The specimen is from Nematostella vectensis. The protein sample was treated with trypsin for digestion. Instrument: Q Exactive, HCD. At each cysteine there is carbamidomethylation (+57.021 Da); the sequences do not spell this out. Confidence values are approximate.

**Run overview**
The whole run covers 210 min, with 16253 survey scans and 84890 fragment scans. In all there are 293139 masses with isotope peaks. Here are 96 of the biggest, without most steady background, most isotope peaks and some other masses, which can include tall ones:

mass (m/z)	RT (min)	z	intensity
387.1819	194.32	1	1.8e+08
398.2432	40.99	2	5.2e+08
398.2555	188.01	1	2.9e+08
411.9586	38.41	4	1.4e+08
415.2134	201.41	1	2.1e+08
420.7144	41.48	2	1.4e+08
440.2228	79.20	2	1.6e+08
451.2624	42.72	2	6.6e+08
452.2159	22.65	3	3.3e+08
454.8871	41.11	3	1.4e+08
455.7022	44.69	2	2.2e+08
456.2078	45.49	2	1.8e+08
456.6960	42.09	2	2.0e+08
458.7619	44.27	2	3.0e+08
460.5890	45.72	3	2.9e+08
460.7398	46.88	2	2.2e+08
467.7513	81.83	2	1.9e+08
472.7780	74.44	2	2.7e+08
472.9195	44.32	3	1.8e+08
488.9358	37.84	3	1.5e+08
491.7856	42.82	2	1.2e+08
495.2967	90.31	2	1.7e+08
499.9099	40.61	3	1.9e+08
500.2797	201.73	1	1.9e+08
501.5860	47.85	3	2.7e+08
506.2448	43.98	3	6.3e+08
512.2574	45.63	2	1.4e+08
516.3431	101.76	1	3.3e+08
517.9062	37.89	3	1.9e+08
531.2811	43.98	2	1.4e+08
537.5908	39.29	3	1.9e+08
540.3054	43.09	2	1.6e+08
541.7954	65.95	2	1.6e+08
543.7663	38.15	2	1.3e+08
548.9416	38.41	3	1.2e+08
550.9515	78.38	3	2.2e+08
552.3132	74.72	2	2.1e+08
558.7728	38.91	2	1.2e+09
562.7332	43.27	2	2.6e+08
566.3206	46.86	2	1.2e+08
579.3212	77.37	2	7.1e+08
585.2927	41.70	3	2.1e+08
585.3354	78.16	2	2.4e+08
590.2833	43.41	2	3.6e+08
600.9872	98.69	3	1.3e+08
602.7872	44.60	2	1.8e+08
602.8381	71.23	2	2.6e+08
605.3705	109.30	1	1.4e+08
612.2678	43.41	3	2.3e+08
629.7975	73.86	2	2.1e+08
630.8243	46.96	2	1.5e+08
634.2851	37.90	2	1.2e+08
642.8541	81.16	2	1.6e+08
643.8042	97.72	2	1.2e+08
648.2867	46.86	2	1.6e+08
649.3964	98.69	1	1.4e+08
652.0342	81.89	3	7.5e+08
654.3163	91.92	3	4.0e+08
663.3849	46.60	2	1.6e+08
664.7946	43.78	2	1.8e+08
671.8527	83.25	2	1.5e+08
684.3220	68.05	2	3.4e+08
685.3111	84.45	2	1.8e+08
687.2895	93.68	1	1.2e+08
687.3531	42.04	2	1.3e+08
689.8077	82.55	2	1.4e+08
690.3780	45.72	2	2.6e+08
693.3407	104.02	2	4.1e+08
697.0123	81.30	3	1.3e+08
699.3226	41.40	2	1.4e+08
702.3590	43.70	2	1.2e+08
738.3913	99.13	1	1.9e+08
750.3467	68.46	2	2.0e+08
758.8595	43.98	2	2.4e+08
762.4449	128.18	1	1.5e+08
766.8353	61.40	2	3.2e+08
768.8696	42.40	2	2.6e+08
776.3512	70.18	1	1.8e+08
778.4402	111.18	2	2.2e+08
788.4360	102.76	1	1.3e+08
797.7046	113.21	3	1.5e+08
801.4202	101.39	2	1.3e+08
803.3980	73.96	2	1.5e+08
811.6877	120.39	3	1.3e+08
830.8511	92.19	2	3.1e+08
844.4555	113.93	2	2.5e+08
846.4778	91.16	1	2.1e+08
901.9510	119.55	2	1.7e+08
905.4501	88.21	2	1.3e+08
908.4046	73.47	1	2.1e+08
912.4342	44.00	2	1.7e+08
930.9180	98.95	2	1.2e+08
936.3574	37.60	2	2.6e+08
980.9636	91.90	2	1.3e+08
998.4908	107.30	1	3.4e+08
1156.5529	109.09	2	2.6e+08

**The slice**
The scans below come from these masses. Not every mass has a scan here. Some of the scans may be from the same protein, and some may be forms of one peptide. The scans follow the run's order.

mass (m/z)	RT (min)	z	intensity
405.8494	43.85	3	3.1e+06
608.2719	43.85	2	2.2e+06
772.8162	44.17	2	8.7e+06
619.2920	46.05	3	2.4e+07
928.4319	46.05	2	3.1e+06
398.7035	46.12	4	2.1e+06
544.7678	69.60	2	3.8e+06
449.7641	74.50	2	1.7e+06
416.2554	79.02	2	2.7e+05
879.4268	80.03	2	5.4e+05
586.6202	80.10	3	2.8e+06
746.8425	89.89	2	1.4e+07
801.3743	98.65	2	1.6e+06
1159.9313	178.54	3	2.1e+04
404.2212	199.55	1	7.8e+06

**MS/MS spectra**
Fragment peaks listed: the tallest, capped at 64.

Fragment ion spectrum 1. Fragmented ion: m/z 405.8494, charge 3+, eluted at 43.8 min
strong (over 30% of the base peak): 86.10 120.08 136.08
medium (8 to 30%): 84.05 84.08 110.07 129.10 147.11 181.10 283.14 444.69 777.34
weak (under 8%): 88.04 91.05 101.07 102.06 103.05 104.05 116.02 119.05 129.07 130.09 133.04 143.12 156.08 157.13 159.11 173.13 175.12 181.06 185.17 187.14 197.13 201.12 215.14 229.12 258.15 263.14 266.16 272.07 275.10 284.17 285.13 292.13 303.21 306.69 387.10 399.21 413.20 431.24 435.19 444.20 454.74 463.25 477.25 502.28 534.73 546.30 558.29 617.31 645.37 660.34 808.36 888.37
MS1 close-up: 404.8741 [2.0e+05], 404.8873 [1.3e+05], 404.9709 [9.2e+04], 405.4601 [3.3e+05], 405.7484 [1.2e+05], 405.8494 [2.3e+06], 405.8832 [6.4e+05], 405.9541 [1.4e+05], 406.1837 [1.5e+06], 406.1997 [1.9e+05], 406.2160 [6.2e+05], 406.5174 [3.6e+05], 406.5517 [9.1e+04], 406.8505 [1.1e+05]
Top hit: FYQCDAFHK
Estimated probability: 99%
Also possible: none found
Peaks accounted for:
m/z 120.08: imm. F
m/z 136.08: imm. Y
m/z 110.07: imm. H
m/z 84.08: imm. K-NH3
m/z 129.10: y1-H2O
m/z 283.14: a2
m/z 147.11: y1
m/z 777.34: y6
m/z 444.69: y7-NH3++
m/z 84.05: imm. Q-NH3
m/z 284.17: y2
m/z 101.07: imm. Q
m/z 130.09: y1-NH3
m/z 292.13: internal-YQ
m/z 444.20: y7-H2O++
m/z 502.28: y4
m/z 266.16: y2-H2O
m/z 88.04: imm. D
m/z 617.31: y5
m/z 285.13: internal-FH
m/z 431.24: y3
m/z 888.37: y7-NH3
m/z 534.73: y8++
m/z 133.04: imm. C(cam)

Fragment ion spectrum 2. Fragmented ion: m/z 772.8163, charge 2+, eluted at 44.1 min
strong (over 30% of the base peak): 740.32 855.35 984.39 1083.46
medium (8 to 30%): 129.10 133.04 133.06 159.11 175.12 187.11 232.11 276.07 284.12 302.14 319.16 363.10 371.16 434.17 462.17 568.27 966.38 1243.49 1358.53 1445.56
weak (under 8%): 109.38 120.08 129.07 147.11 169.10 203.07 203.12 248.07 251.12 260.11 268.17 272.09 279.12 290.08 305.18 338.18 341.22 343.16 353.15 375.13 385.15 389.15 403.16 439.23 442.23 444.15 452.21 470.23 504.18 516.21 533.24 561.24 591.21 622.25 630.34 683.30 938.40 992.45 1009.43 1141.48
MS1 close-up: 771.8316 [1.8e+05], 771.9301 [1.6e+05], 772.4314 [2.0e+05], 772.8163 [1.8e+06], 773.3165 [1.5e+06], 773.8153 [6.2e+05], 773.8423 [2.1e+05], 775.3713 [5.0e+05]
Top hit: VSDCVEDGDETYR
Estimated probability: 99%
Also possible: none found
Peaks accounted for:
m/z 984.39: y8
m/z 855.35: y7
m/z 1083.46: y9
m/z 740.32: y6
m/z 284.12: b3-H2O
m/z 462.17: b4
m/z 276.07: internal-DC
m/z 363.10: internal-SDC
m/z 1358.53: y11
m/z 568.27: y4
m/z 187.11: b2
m/z 159.11: a2
m/z 1243.49: y10
m/z 232.11: internal-CV-CO
m/z 133.04: imm. C(cam)
m/z 966.38: y8-H2O
m/z 302.14: b3
m/z 1445.56: y12
m/z 175.12: y1
m/z 434.17: a4
m/z 260.11: internal-CV
m/z 439.23: y3
m/z 533.24: a5
m/z 338.18: y2
m/z 622.25: y10++
m/z 375.13: internal-DCV
m/z 683.30: y5
m/z 561.24: b5
m/z 169.10: b2-H2O
m/z 389.15: internal-CVE
m/z 248.07: internal-DC-CO
m/z 444.15: b4-H2O
m/z 504.18: internal-DCVE
m/z 203.07: internal-SD

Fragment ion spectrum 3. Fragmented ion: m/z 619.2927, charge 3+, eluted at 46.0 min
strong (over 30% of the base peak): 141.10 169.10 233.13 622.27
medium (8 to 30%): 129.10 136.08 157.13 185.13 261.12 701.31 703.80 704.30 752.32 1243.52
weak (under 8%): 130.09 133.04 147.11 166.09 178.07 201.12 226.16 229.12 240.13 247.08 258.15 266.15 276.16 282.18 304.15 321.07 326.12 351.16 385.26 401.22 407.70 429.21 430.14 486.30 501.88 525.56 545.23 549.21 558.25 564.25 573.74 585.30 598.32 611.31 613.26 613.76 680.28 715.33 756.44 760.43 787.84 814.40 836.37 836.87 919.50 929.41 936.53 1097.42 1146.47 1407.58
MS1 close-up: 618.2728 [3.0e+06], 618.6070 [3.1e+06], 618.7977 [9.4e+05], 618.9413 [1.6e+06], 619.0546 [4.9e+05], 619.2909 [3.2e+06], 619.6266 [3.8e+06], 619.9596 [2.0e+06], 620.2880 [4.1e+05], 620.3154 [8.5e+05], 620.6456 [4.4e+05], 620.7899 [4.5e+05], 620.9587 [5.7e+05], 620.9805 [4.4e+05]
Top hit: LAPAPYPGCDLHCQEK
Estimated probability: 99%
Also possible: none found
Peaks accounted for:
m/z 622.27: y10++
m/z 233.13: internal-PY-CO
m/z 141.10: internal-AP-CO
m/z 169.10: internal-AP
m/z 1243.52: y10
m/z 752.32: y12++
m/z 261.12: internal-PY
m/z 157.13: a2
m/z 136.08: imm. Y
m/z 129.10: y1-H2O
m/z 185.13: b2
m/z 704.30: y11++ iso1
m/z 703.80: y11++
m/z 701.31: y5
m/z 564.25: y4
m/z 147.11: y1
m/z 430.14: internal-PGCD
m/z 133.04: imm. C(cam)
m/z 787.84: y13++
m/z 814.40: y6
m/z 573.74: y9++
m/z 282.18: b3
m/z 613.76: y10-NH3++
m/z 613.26: y10-H2O++
m/z 1146.47: y9
m/z 266.15: internal-PAP
m/z 407.70: y6++
m/z 240.13: internal-APA
m/z 680.28: internal-PGCDLH
m/z 836.87: y14++ iso1
m/z 429.21: internal-PAPY
m/z 201.12: internal-DL-CO
m/z 130.09: y1-NH3
m/z 929.41: y7
m/z 836.37: y14++
m/z 229.12: internal-DL
m/z 258.15: y2-H2O
m/z 351.16: y5++
m/z 545.23: y8++
m/z 525.56: y13+++
m/z 276.16: y2

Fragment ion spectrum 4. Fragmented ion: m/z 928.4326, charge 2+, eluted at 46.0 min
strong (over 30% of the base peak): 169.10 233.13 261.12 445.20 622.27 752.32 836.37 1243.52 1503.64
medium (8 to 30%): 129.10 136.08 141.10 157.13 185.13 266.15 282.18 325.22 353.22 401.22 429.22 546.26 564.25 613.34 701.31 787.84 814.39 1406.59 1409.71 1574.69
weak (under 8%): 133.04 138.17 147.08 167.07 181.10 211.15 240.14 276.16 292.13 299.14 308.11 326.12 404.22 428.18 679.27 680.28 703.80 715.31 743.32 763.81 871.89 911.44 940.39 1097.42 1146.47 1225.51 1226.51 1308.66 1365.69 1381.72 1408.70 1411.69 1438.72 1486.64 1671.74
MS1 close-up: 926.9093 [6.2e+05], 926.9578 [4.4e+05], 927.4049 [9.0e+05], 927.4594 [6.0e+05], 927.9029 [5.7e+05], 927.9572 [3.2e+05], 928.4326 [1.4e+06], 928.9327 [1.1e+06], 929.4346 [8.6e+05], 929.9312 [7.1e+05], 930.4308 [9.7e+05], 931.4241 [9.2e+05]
The same neutral mass as scan 3, at another charge and at about the same time. Shared peaks include that scan's y6, y9, y10, y10++, y11++, y12++, y13++ and y14++.
Top hit: LAPAPYPGCDLHCQEK
Estimated probability: 99%
Also possible: none found
Peaks accounted for:
m/z 1243.52: y10
m/z 622.27: y10++
m/z 752.32: y12++
m/z 836.37: y14++
m/z 1503.64: y12
m/z 169.10: internal-AP
m/z 233.13: internal-PY-CO
m/z 261.12: internal-PY
m/z 282.18: b3
m/z 141.10: internal-AP-CO
m/z 429.22: internal-PAPY
m/z 353.22: b4
m/z 814.39: y6
m/z 564.25: y4
m/z 136.08: imm. Y
m/z 266.15: internal-PAP
m/z 787.84: y13++
m/z 701.31: y5
m/z 1406.59: y11
m/z 185.13: b2
m/z 129.10: y1-H2O
m/z 157.13: a2
m/z 325.22: a4
m/z 613.34: b6
m/z 1574.69: y13
m/z 1146.47: y9
m/z 703.80: y11++
m/z 871.89: y15++
m/z 240.14: internal-APA
m/z 1671.74: y14
m/z 133.04: imm. C(cam)
m/z 276.16: y2
m/z 1226.51: y10-NH3
m/z 404.22: y3
m/z 680.28: internal-PGCDLH
m/z 743.32: y12-H2O++
m/z 1225.51: y10-H2O

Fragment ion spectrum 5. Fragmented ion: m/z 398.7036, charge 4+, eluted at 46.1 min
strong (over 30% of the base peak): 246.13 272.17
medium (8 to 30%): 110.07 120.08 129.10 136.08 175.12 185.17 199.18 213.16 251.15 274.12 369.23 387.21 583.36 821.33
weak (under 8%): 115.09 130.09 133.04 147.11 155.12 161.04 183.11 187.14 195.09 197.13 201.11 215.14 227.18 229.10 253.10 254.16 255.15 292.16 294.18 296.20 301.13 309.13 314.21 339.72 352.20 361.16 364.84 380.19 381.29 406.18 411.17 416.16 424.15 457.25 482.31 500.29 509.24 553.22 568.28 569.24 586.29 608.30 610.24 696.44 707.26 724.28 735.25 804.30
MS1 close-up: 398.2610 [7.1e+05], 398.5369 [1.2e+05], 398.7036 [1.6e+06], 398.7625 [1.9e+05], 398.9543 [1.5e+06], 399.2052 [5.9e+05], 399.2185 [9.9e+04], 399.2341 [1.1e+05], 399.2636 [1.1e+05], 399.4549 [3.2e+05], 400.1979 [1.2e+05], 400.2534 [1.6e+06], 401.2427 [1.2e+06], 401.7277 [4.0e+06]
Top hit: CLLLPNGHYHDPR
Estimated probability: 55%
Also possible: none found
Peaks accounted for:
m/z 272.17: y2
m/z 246.13: a2
m/z 387.21: b3
m/z 274.12: b2
m/z 175.12: y1
m/z 136.08: imm. Y
m/z 110.07: imm. H
m/z 199.18: internal-LL-CO
m/z 133.04: a1
m/z 255.15: y2-NH3
m/z 227.18: internal-LL
m/z 416.16: internal-YHD
m/z 254.16: y2-H2O
m/z 195.09: internal-GH
m/z 364.84: y9+++
m/z 309.13: internal-NGH
m/z 553.22: internal-HYHD
m/z 253.10: internal-HD
m/z 500.29: b4
m/z 406.18: internal-PNGH
m/z 301.13: internal-HY

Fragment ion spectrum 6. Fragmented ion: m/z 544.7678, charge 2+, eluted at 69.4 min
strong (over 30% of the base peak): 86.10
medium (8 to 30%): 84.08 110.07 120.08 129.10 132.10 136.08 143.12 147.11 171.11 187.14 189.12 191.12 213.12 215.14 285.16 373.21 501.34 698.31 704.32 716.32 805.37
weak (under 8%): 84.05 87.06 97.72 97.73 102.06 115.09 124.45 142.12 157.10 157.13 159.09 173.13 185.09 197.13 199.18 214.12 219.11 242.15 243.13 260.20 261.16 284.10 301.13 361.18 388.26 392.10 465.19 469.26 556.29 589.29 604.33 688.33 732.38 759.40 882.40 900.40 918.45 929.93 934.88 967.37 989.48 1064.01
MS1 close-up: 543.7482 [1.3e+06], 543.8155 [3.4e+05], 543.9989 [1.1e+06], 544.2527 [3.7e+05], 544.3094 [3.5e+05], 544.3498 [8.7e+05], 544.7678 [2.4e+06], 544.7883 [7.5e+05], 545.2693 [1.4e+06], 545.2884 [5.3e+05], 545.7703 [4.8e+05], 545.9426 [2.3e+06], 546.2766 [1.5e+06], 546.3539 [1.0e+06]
Top hit: AFLHSCPSGL
Estimated probability: 99%
Also possible: none found
Peaks accounted for:
m/z 86.10: imm. L/I
m/z 189.12: y2
m/z 132.10: y1
m/z 120.08: imm. F
m/z 716.32: b6
m/z 110.07: imm. H
m/z 171.11: y2-H2O
m/z 698.31: b6-H2O
m/z 191.12: a2
m/z 373.21: y4
m/z 469.26: b4
m/z 556.29: b5
m/z 185.09: internal-PS
m/z 157.10: internal-PS-CO
m/z 219.11: b2
m/z 882.40: b8-H2O
m/z 261.16: internal-FL
m/z 900.40: b8
m/z 688.33: a6

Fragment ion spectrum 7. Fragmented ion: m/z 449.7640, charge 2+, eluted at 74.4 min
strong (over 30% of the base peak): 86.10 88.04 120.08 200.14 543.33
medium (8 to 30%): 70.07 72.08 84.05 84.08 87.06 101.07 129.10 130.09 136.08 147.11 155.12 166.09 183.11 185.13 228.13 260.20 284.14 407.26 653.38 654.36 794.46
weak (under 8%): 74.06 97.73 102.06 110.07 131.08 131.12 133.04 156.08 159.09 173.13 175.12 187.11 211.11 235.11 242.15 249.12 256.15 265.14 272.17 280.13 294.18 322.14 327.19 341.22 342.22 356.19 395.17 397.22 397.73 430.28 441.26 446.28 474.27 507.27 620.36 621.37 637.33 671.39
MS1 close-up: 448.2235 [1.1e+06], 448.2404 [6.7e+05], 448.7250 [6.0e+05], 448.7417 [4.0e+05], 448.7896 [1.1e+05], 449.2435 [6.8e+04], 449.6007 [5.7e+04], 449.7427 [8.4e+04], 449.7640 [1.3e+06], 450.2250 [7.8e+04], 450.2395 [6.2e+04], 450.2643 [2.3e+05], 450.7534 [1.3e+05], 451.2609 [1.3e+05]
Top hit: NLQPWLK
Estimated probability: 99%
Also possible: none found
Peaks accounted for:
m/z 86.10: imm. L/I
m/z 200.14: a2
m/z 543.33: y4
m/z 654.36: y5-NH3
m/z 129.10: y1-H2O
m/z 101.07: imm. Q
m/z 147.11: y1
m/z 70.07: imm. P
m/z 284.14: internal-PW
m/z 84.08: imm. K-NH3
m/z 84.05: imm. Q-NH3
m/z 228.13: b2
m/z 87.06: a1
m/z 260.20: y2
m/z 130.09: y1-NH3
m/z 159.09: imm. W
m/z 446.28: y3
m/z 397.22: internal-PWL
m/z 671.39: y5
m/z 242.15: internal-LQ
m/z 356.19: b3
m/z 256.15: internal-PW-CO
m/z 211.11: b2-NH3

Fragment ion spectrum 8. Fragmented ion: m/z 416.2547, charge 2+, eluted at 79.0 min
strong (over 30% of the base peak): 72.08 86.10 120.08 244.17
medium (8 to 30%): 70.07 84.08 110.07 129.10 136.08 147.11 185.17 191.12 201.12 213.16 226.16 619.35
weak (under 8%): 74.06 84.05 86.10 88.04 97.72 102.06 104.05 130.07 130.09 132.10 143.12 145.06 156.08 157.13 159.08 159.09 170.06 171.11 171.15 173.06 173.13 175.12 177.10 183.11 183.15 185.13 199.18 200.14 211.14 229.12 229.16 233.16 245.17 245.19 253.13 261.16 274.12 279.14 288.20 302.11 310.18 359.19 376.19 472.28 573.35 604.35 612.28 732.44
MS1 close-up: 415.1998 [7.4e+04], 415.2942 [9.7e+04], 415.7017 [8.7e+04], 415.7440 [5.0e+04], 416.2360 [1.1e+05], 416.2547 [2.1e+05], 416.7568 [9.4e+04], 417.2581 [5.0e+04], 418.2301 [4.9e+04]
Top hit: VLFIDPK
Estimated probability: 99%
Also possible: none found
Peaks accounted for:
m/z 86.10: imm. L/I
m/z 244.17: y2
m/z 120.08: imm. F
m/z 72.08: imm. V
m/z 70.07: imm. P
m/z 185.17: a2
m/z 619.35: y5
m/z 129.10: y1-H2O
m/z 201.12: internal-ID-CO
m/z 84.08: imm. K-NH3
m/z 147.11: y1
m/z 213.16: b2
m/z 226.16: y2-H2O
m/z 88.04: imm. D
m/z 233.16: internal-LF-CO
m/z 130.09: y1-NH3
m/z 310.18: y5++
m/z 732.44: y6
m/z 472.28: y4
m/z 359.19: y3
m/z 229.12: internal-ID
m/z 261.16: internal-LF
m/z 376.19: internal-FID

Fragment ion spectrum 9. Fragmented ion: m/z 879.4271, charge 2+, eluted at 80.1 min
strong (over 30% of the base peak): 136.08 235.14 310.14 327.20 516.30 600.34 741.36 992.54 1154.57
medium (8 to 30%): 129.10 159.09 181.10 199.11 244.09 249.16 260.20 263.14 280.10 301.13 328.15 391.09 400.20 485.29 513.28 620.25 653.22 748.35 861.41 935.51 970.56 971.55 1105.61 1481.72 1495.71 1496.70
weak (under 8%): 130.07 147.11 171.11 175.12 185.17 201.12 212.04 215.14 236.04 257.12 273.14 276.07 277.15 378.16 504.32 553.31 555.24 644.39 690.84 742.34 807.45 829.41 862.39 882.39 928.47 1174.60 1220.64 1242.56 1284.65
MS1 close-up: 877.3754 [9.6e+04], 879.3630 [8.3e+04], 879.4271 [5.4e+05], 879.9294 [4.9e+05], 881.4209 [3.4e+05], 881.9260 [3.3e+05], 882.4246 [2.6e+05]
Top hit: YVDCDIGGAYKPPFR
Estimated probability: 99%
Also possible: none found
Peaks accounted for:
m/z 516.30: y4
m/z 992.54: y9
m/z 136.08: imm. Y
m/z 235.14: a2
m/z 1105.61: y10
m/z 391.09: internal-DCD
m/z 263.14: b2
m/z 748.35: y13++
m/z 653.22: b5
m/z 1495.71: y13
m/z 935.51: y8
m/z 378.16: b3
m/z 175.12: y1
m/z 1220.64: y11
m/z 644.39: y5
m/z 807.45: y6
m/z 553.31: y10++
m/z 690.84: y12++
m/z 1242.56: b11

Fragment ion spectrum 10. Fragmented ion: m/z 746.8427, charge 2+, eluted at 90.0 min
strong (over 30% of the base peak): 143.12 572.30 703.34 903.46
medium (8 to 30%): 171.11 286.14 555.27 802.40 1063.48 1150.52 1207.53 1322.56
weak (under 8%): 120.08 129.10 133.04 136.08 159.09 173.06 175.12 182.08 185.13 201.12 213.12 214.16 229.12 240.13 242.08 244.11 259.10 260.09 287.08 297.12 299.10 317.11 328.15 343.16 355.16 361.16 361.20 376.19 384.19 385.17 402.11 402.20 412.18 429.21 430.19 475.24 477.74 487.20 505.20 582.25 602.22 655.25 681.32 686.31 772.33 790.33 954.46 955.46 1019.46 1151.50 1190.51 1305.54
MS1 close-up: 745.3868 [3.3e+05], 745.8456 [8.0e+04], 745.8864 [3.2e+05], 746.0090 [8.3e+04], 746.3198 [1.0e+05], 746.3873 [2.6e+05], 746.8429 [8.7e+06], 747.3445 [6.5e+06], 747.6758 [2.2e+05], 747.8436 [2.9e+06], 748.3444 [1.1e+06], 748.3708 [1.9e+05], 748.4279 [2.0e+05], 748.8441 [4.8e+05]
Top hit: GLDGSCTVMPNWR
Estimated probability: 99%
Also possible: none found
Peaks accounted for:
m/z 572.30: y4
m/z 703.34: y5
m/z 143.12: a2
m/z 903.46: y7
m/z 802.40: y6
m/z 1063.48: y8
m/z 171.11: b2
m/z 1322.56: y11
m/z 1207.53: y10
m/z 1150.52: y9
m/z 286.14: b3
m/z 555.27: y4-NH3
m/z 175.12: y1
m/z 260.09: internal-DGS
m/z 412.18: b5-H2O
m/z 430.19: b5
m/z 475.24: y3
m/z 402.20: a5
m/z 133.04: imm. C(cam)
m/z 361.20: y2
m/z 772.33: b8-H2O
m/z 242.08: internal-DGS-H2O
m/z 229.12: internal-LD
m/z 686.31: y5-NH3
m/z 173.06: internal-DG
m/z 159.09: imm. W
m/z 1305.54: y11-NH3
m/z 361.16: internal-CTV
m/z 1190.51: y10-NH3
m/z 201.12: internal-TV

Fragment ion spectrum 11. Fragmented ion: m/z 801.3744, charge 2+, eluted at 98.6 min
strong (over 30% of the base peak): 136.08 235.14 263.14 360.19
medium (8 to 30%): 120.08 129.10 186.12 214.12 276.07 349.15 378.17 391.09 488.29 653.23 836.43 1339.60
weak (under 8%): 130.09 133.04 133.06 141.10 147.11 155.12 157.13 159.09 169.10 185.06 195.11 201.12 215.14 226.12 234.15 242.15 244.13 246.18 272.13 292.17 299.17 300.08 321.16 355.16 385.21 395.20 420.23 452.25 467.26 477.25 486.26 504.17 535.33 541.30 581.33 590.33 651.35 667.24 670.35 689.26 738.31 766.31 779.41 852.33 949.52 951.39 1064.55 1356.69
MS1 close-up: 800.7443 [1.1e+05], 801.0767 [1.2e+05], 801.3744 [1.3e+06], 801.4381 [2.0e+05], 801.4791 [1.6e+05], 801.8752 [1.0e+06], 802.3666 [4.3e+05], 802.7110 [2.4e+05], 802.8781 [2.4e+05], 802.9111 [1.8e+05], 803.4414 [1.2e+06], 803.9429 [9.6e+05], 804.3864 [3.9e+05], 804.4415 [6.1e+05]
Compared with scan 9, this peptide measures about 156.11 Da lighter. Shared peaks include that scan's b2, b3 and b5. Shifted by that mass: that scan's y4 to 360.19 (y3 here), y5 to 488.29 (y4 here), y6 to 651.35 (y5 here), y8 to 779.41 (y7 here), y9 to 836.43 (y8 here).
Top hit: YVDCDIGGAYKPPF
Estimated probability: 99%
Also possible: none found
Peaks accounted for:
m/z 360.19: y3
m/z 136.08: imm. Y
m/z 263.14: b2
m/z 235.14: a2
m/z 391.09: internal-DCD
m/z 836.43: y8
m/z 276.07: internal-DC
m/z 488.29: y4
m/z 120.08: imm. F
m/z 349.15: internal-GGAY
m/z 653.23: b5
m/z 1339.60: b12
m/z 378.17: b3
m/z 292.17: internal-YK
m/z 504.17: internal-DCDI
m/z 949.52: y9
m/z 779.41: y7
m/z 195.11: internal-PP
m/z 951.39: b9
m/z 299.17: internal-IGGA
m/z 1064.55: y10
m/z 766.31: b6
m/z 651.35: y5
m/z 420.23: internal-GAYK
m/z 738.31: a6
m/z 133.04: imm. C(cam)

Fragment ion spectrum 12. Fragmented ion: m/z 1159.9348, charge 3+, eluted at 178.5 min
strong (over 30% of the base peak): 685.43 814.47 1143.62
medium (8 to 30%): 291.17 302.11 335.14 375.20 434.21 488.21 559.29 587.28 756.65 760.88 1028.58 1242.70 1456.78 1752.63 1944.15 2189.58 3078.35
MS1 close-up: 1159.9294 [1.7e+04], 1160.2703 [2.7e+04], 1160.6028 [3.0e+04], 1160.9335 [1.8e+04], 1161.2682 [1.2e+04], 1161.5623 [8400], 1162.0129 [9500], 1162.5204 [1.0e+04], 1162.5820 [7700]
Top hit: GNYVAVGTMEPFIDIWDLDVVDTLEPVATLGK
Estimated probability: 90%
Also possible: none found
Peaks accounted for:
m/z 685.43: y7
m/z 814.47: y8
m/z 1143.62: y11
m/z 488.21: b5-NH3
m/z 335.14: b3
m/z 1242.70: y12
m/z 434.21: b4
m/z 302.11: internal-WD
m/z 587.28: b6-NH3

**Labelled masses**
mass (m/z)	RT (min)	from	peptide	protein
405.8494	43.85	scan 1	FYQCDAFHK	Chitin-binding type-2 domain-containing protein (A7SN03)
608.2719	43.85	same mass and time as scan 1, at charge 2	FYQCDAFHK	Chitin-binding type-2 domain-containing protein (A7SN03)
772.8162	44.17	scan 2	VSDCVEDGDETYR	Uncharacterized protein (A7SJ78)
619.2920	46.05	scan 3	LAPAPYPGCDLHCQEK	Chitin-binding type-2 domain-containing protein (A7SN03)
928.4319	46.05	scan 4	LAPAPYPGCDLHCQEK	Chitin-binding type-2 domain-containing protein (A7SN03)
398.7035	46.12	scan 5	CLLLPNGHYHDPR (uncertain)	Chitin-binding type-2 domain-containing protein (A7SN03), if the peptide is right
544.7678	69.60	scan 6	AFLHSCPSGL	Chitin-binding type-2 domain-containing protein (A7SN03)
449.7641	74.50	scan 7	NLQPWLK	Uncharacterized protein (A7SJ78)
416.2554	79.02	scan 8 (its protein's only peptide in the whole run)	VLFIDPK	peptidylprolyl isomerase (A7RWJ0) (rests on one peptide)
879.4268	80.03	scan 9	YVDCDIGGAYKPPFR	Chitin-binding type-2 domain-containing protein (A7SN03)
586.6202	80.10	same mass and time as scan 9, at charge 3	YVDCDIGGAYKPPFR	Chitin-binding type-2 domain-containing protein (A7SN03)
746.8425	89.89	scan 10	GLDGSCTVMPNWR	Chitin-binding type-2 domain-containing protein (A7SN03)
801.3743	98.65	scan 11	YVDCDIGGAYKPPF	Chitin-binding type-2 domain-containing protein (A7SN03)
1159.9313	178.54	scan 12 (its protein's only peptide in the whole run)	GNYVAVGTMEPFIDIWDLDVVDTLEPVATLGK	Periodic tryptophan protein 1 homolog (A7S9B1) (rests on one peptide)
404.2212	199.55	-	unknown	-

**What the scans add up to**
- Scans 1, 3, 4, 6, 9, 10 and 11: 6 peptides of Chitin-binding type-2 domain-containing protein (NEMVEDRAFT_v1g214762, A7SN03). These scans cover residues 208-236, 265-283 and 297-311 of its 446 residues. Scan 5 may belong here too.
- Scans 2 and 7: 2 peptides of Uncharacterized protein (NEMVEDRAFT_v1g245614, A7SJ78). These scans cover residues 5-11 and 25-37 of its 485 residues.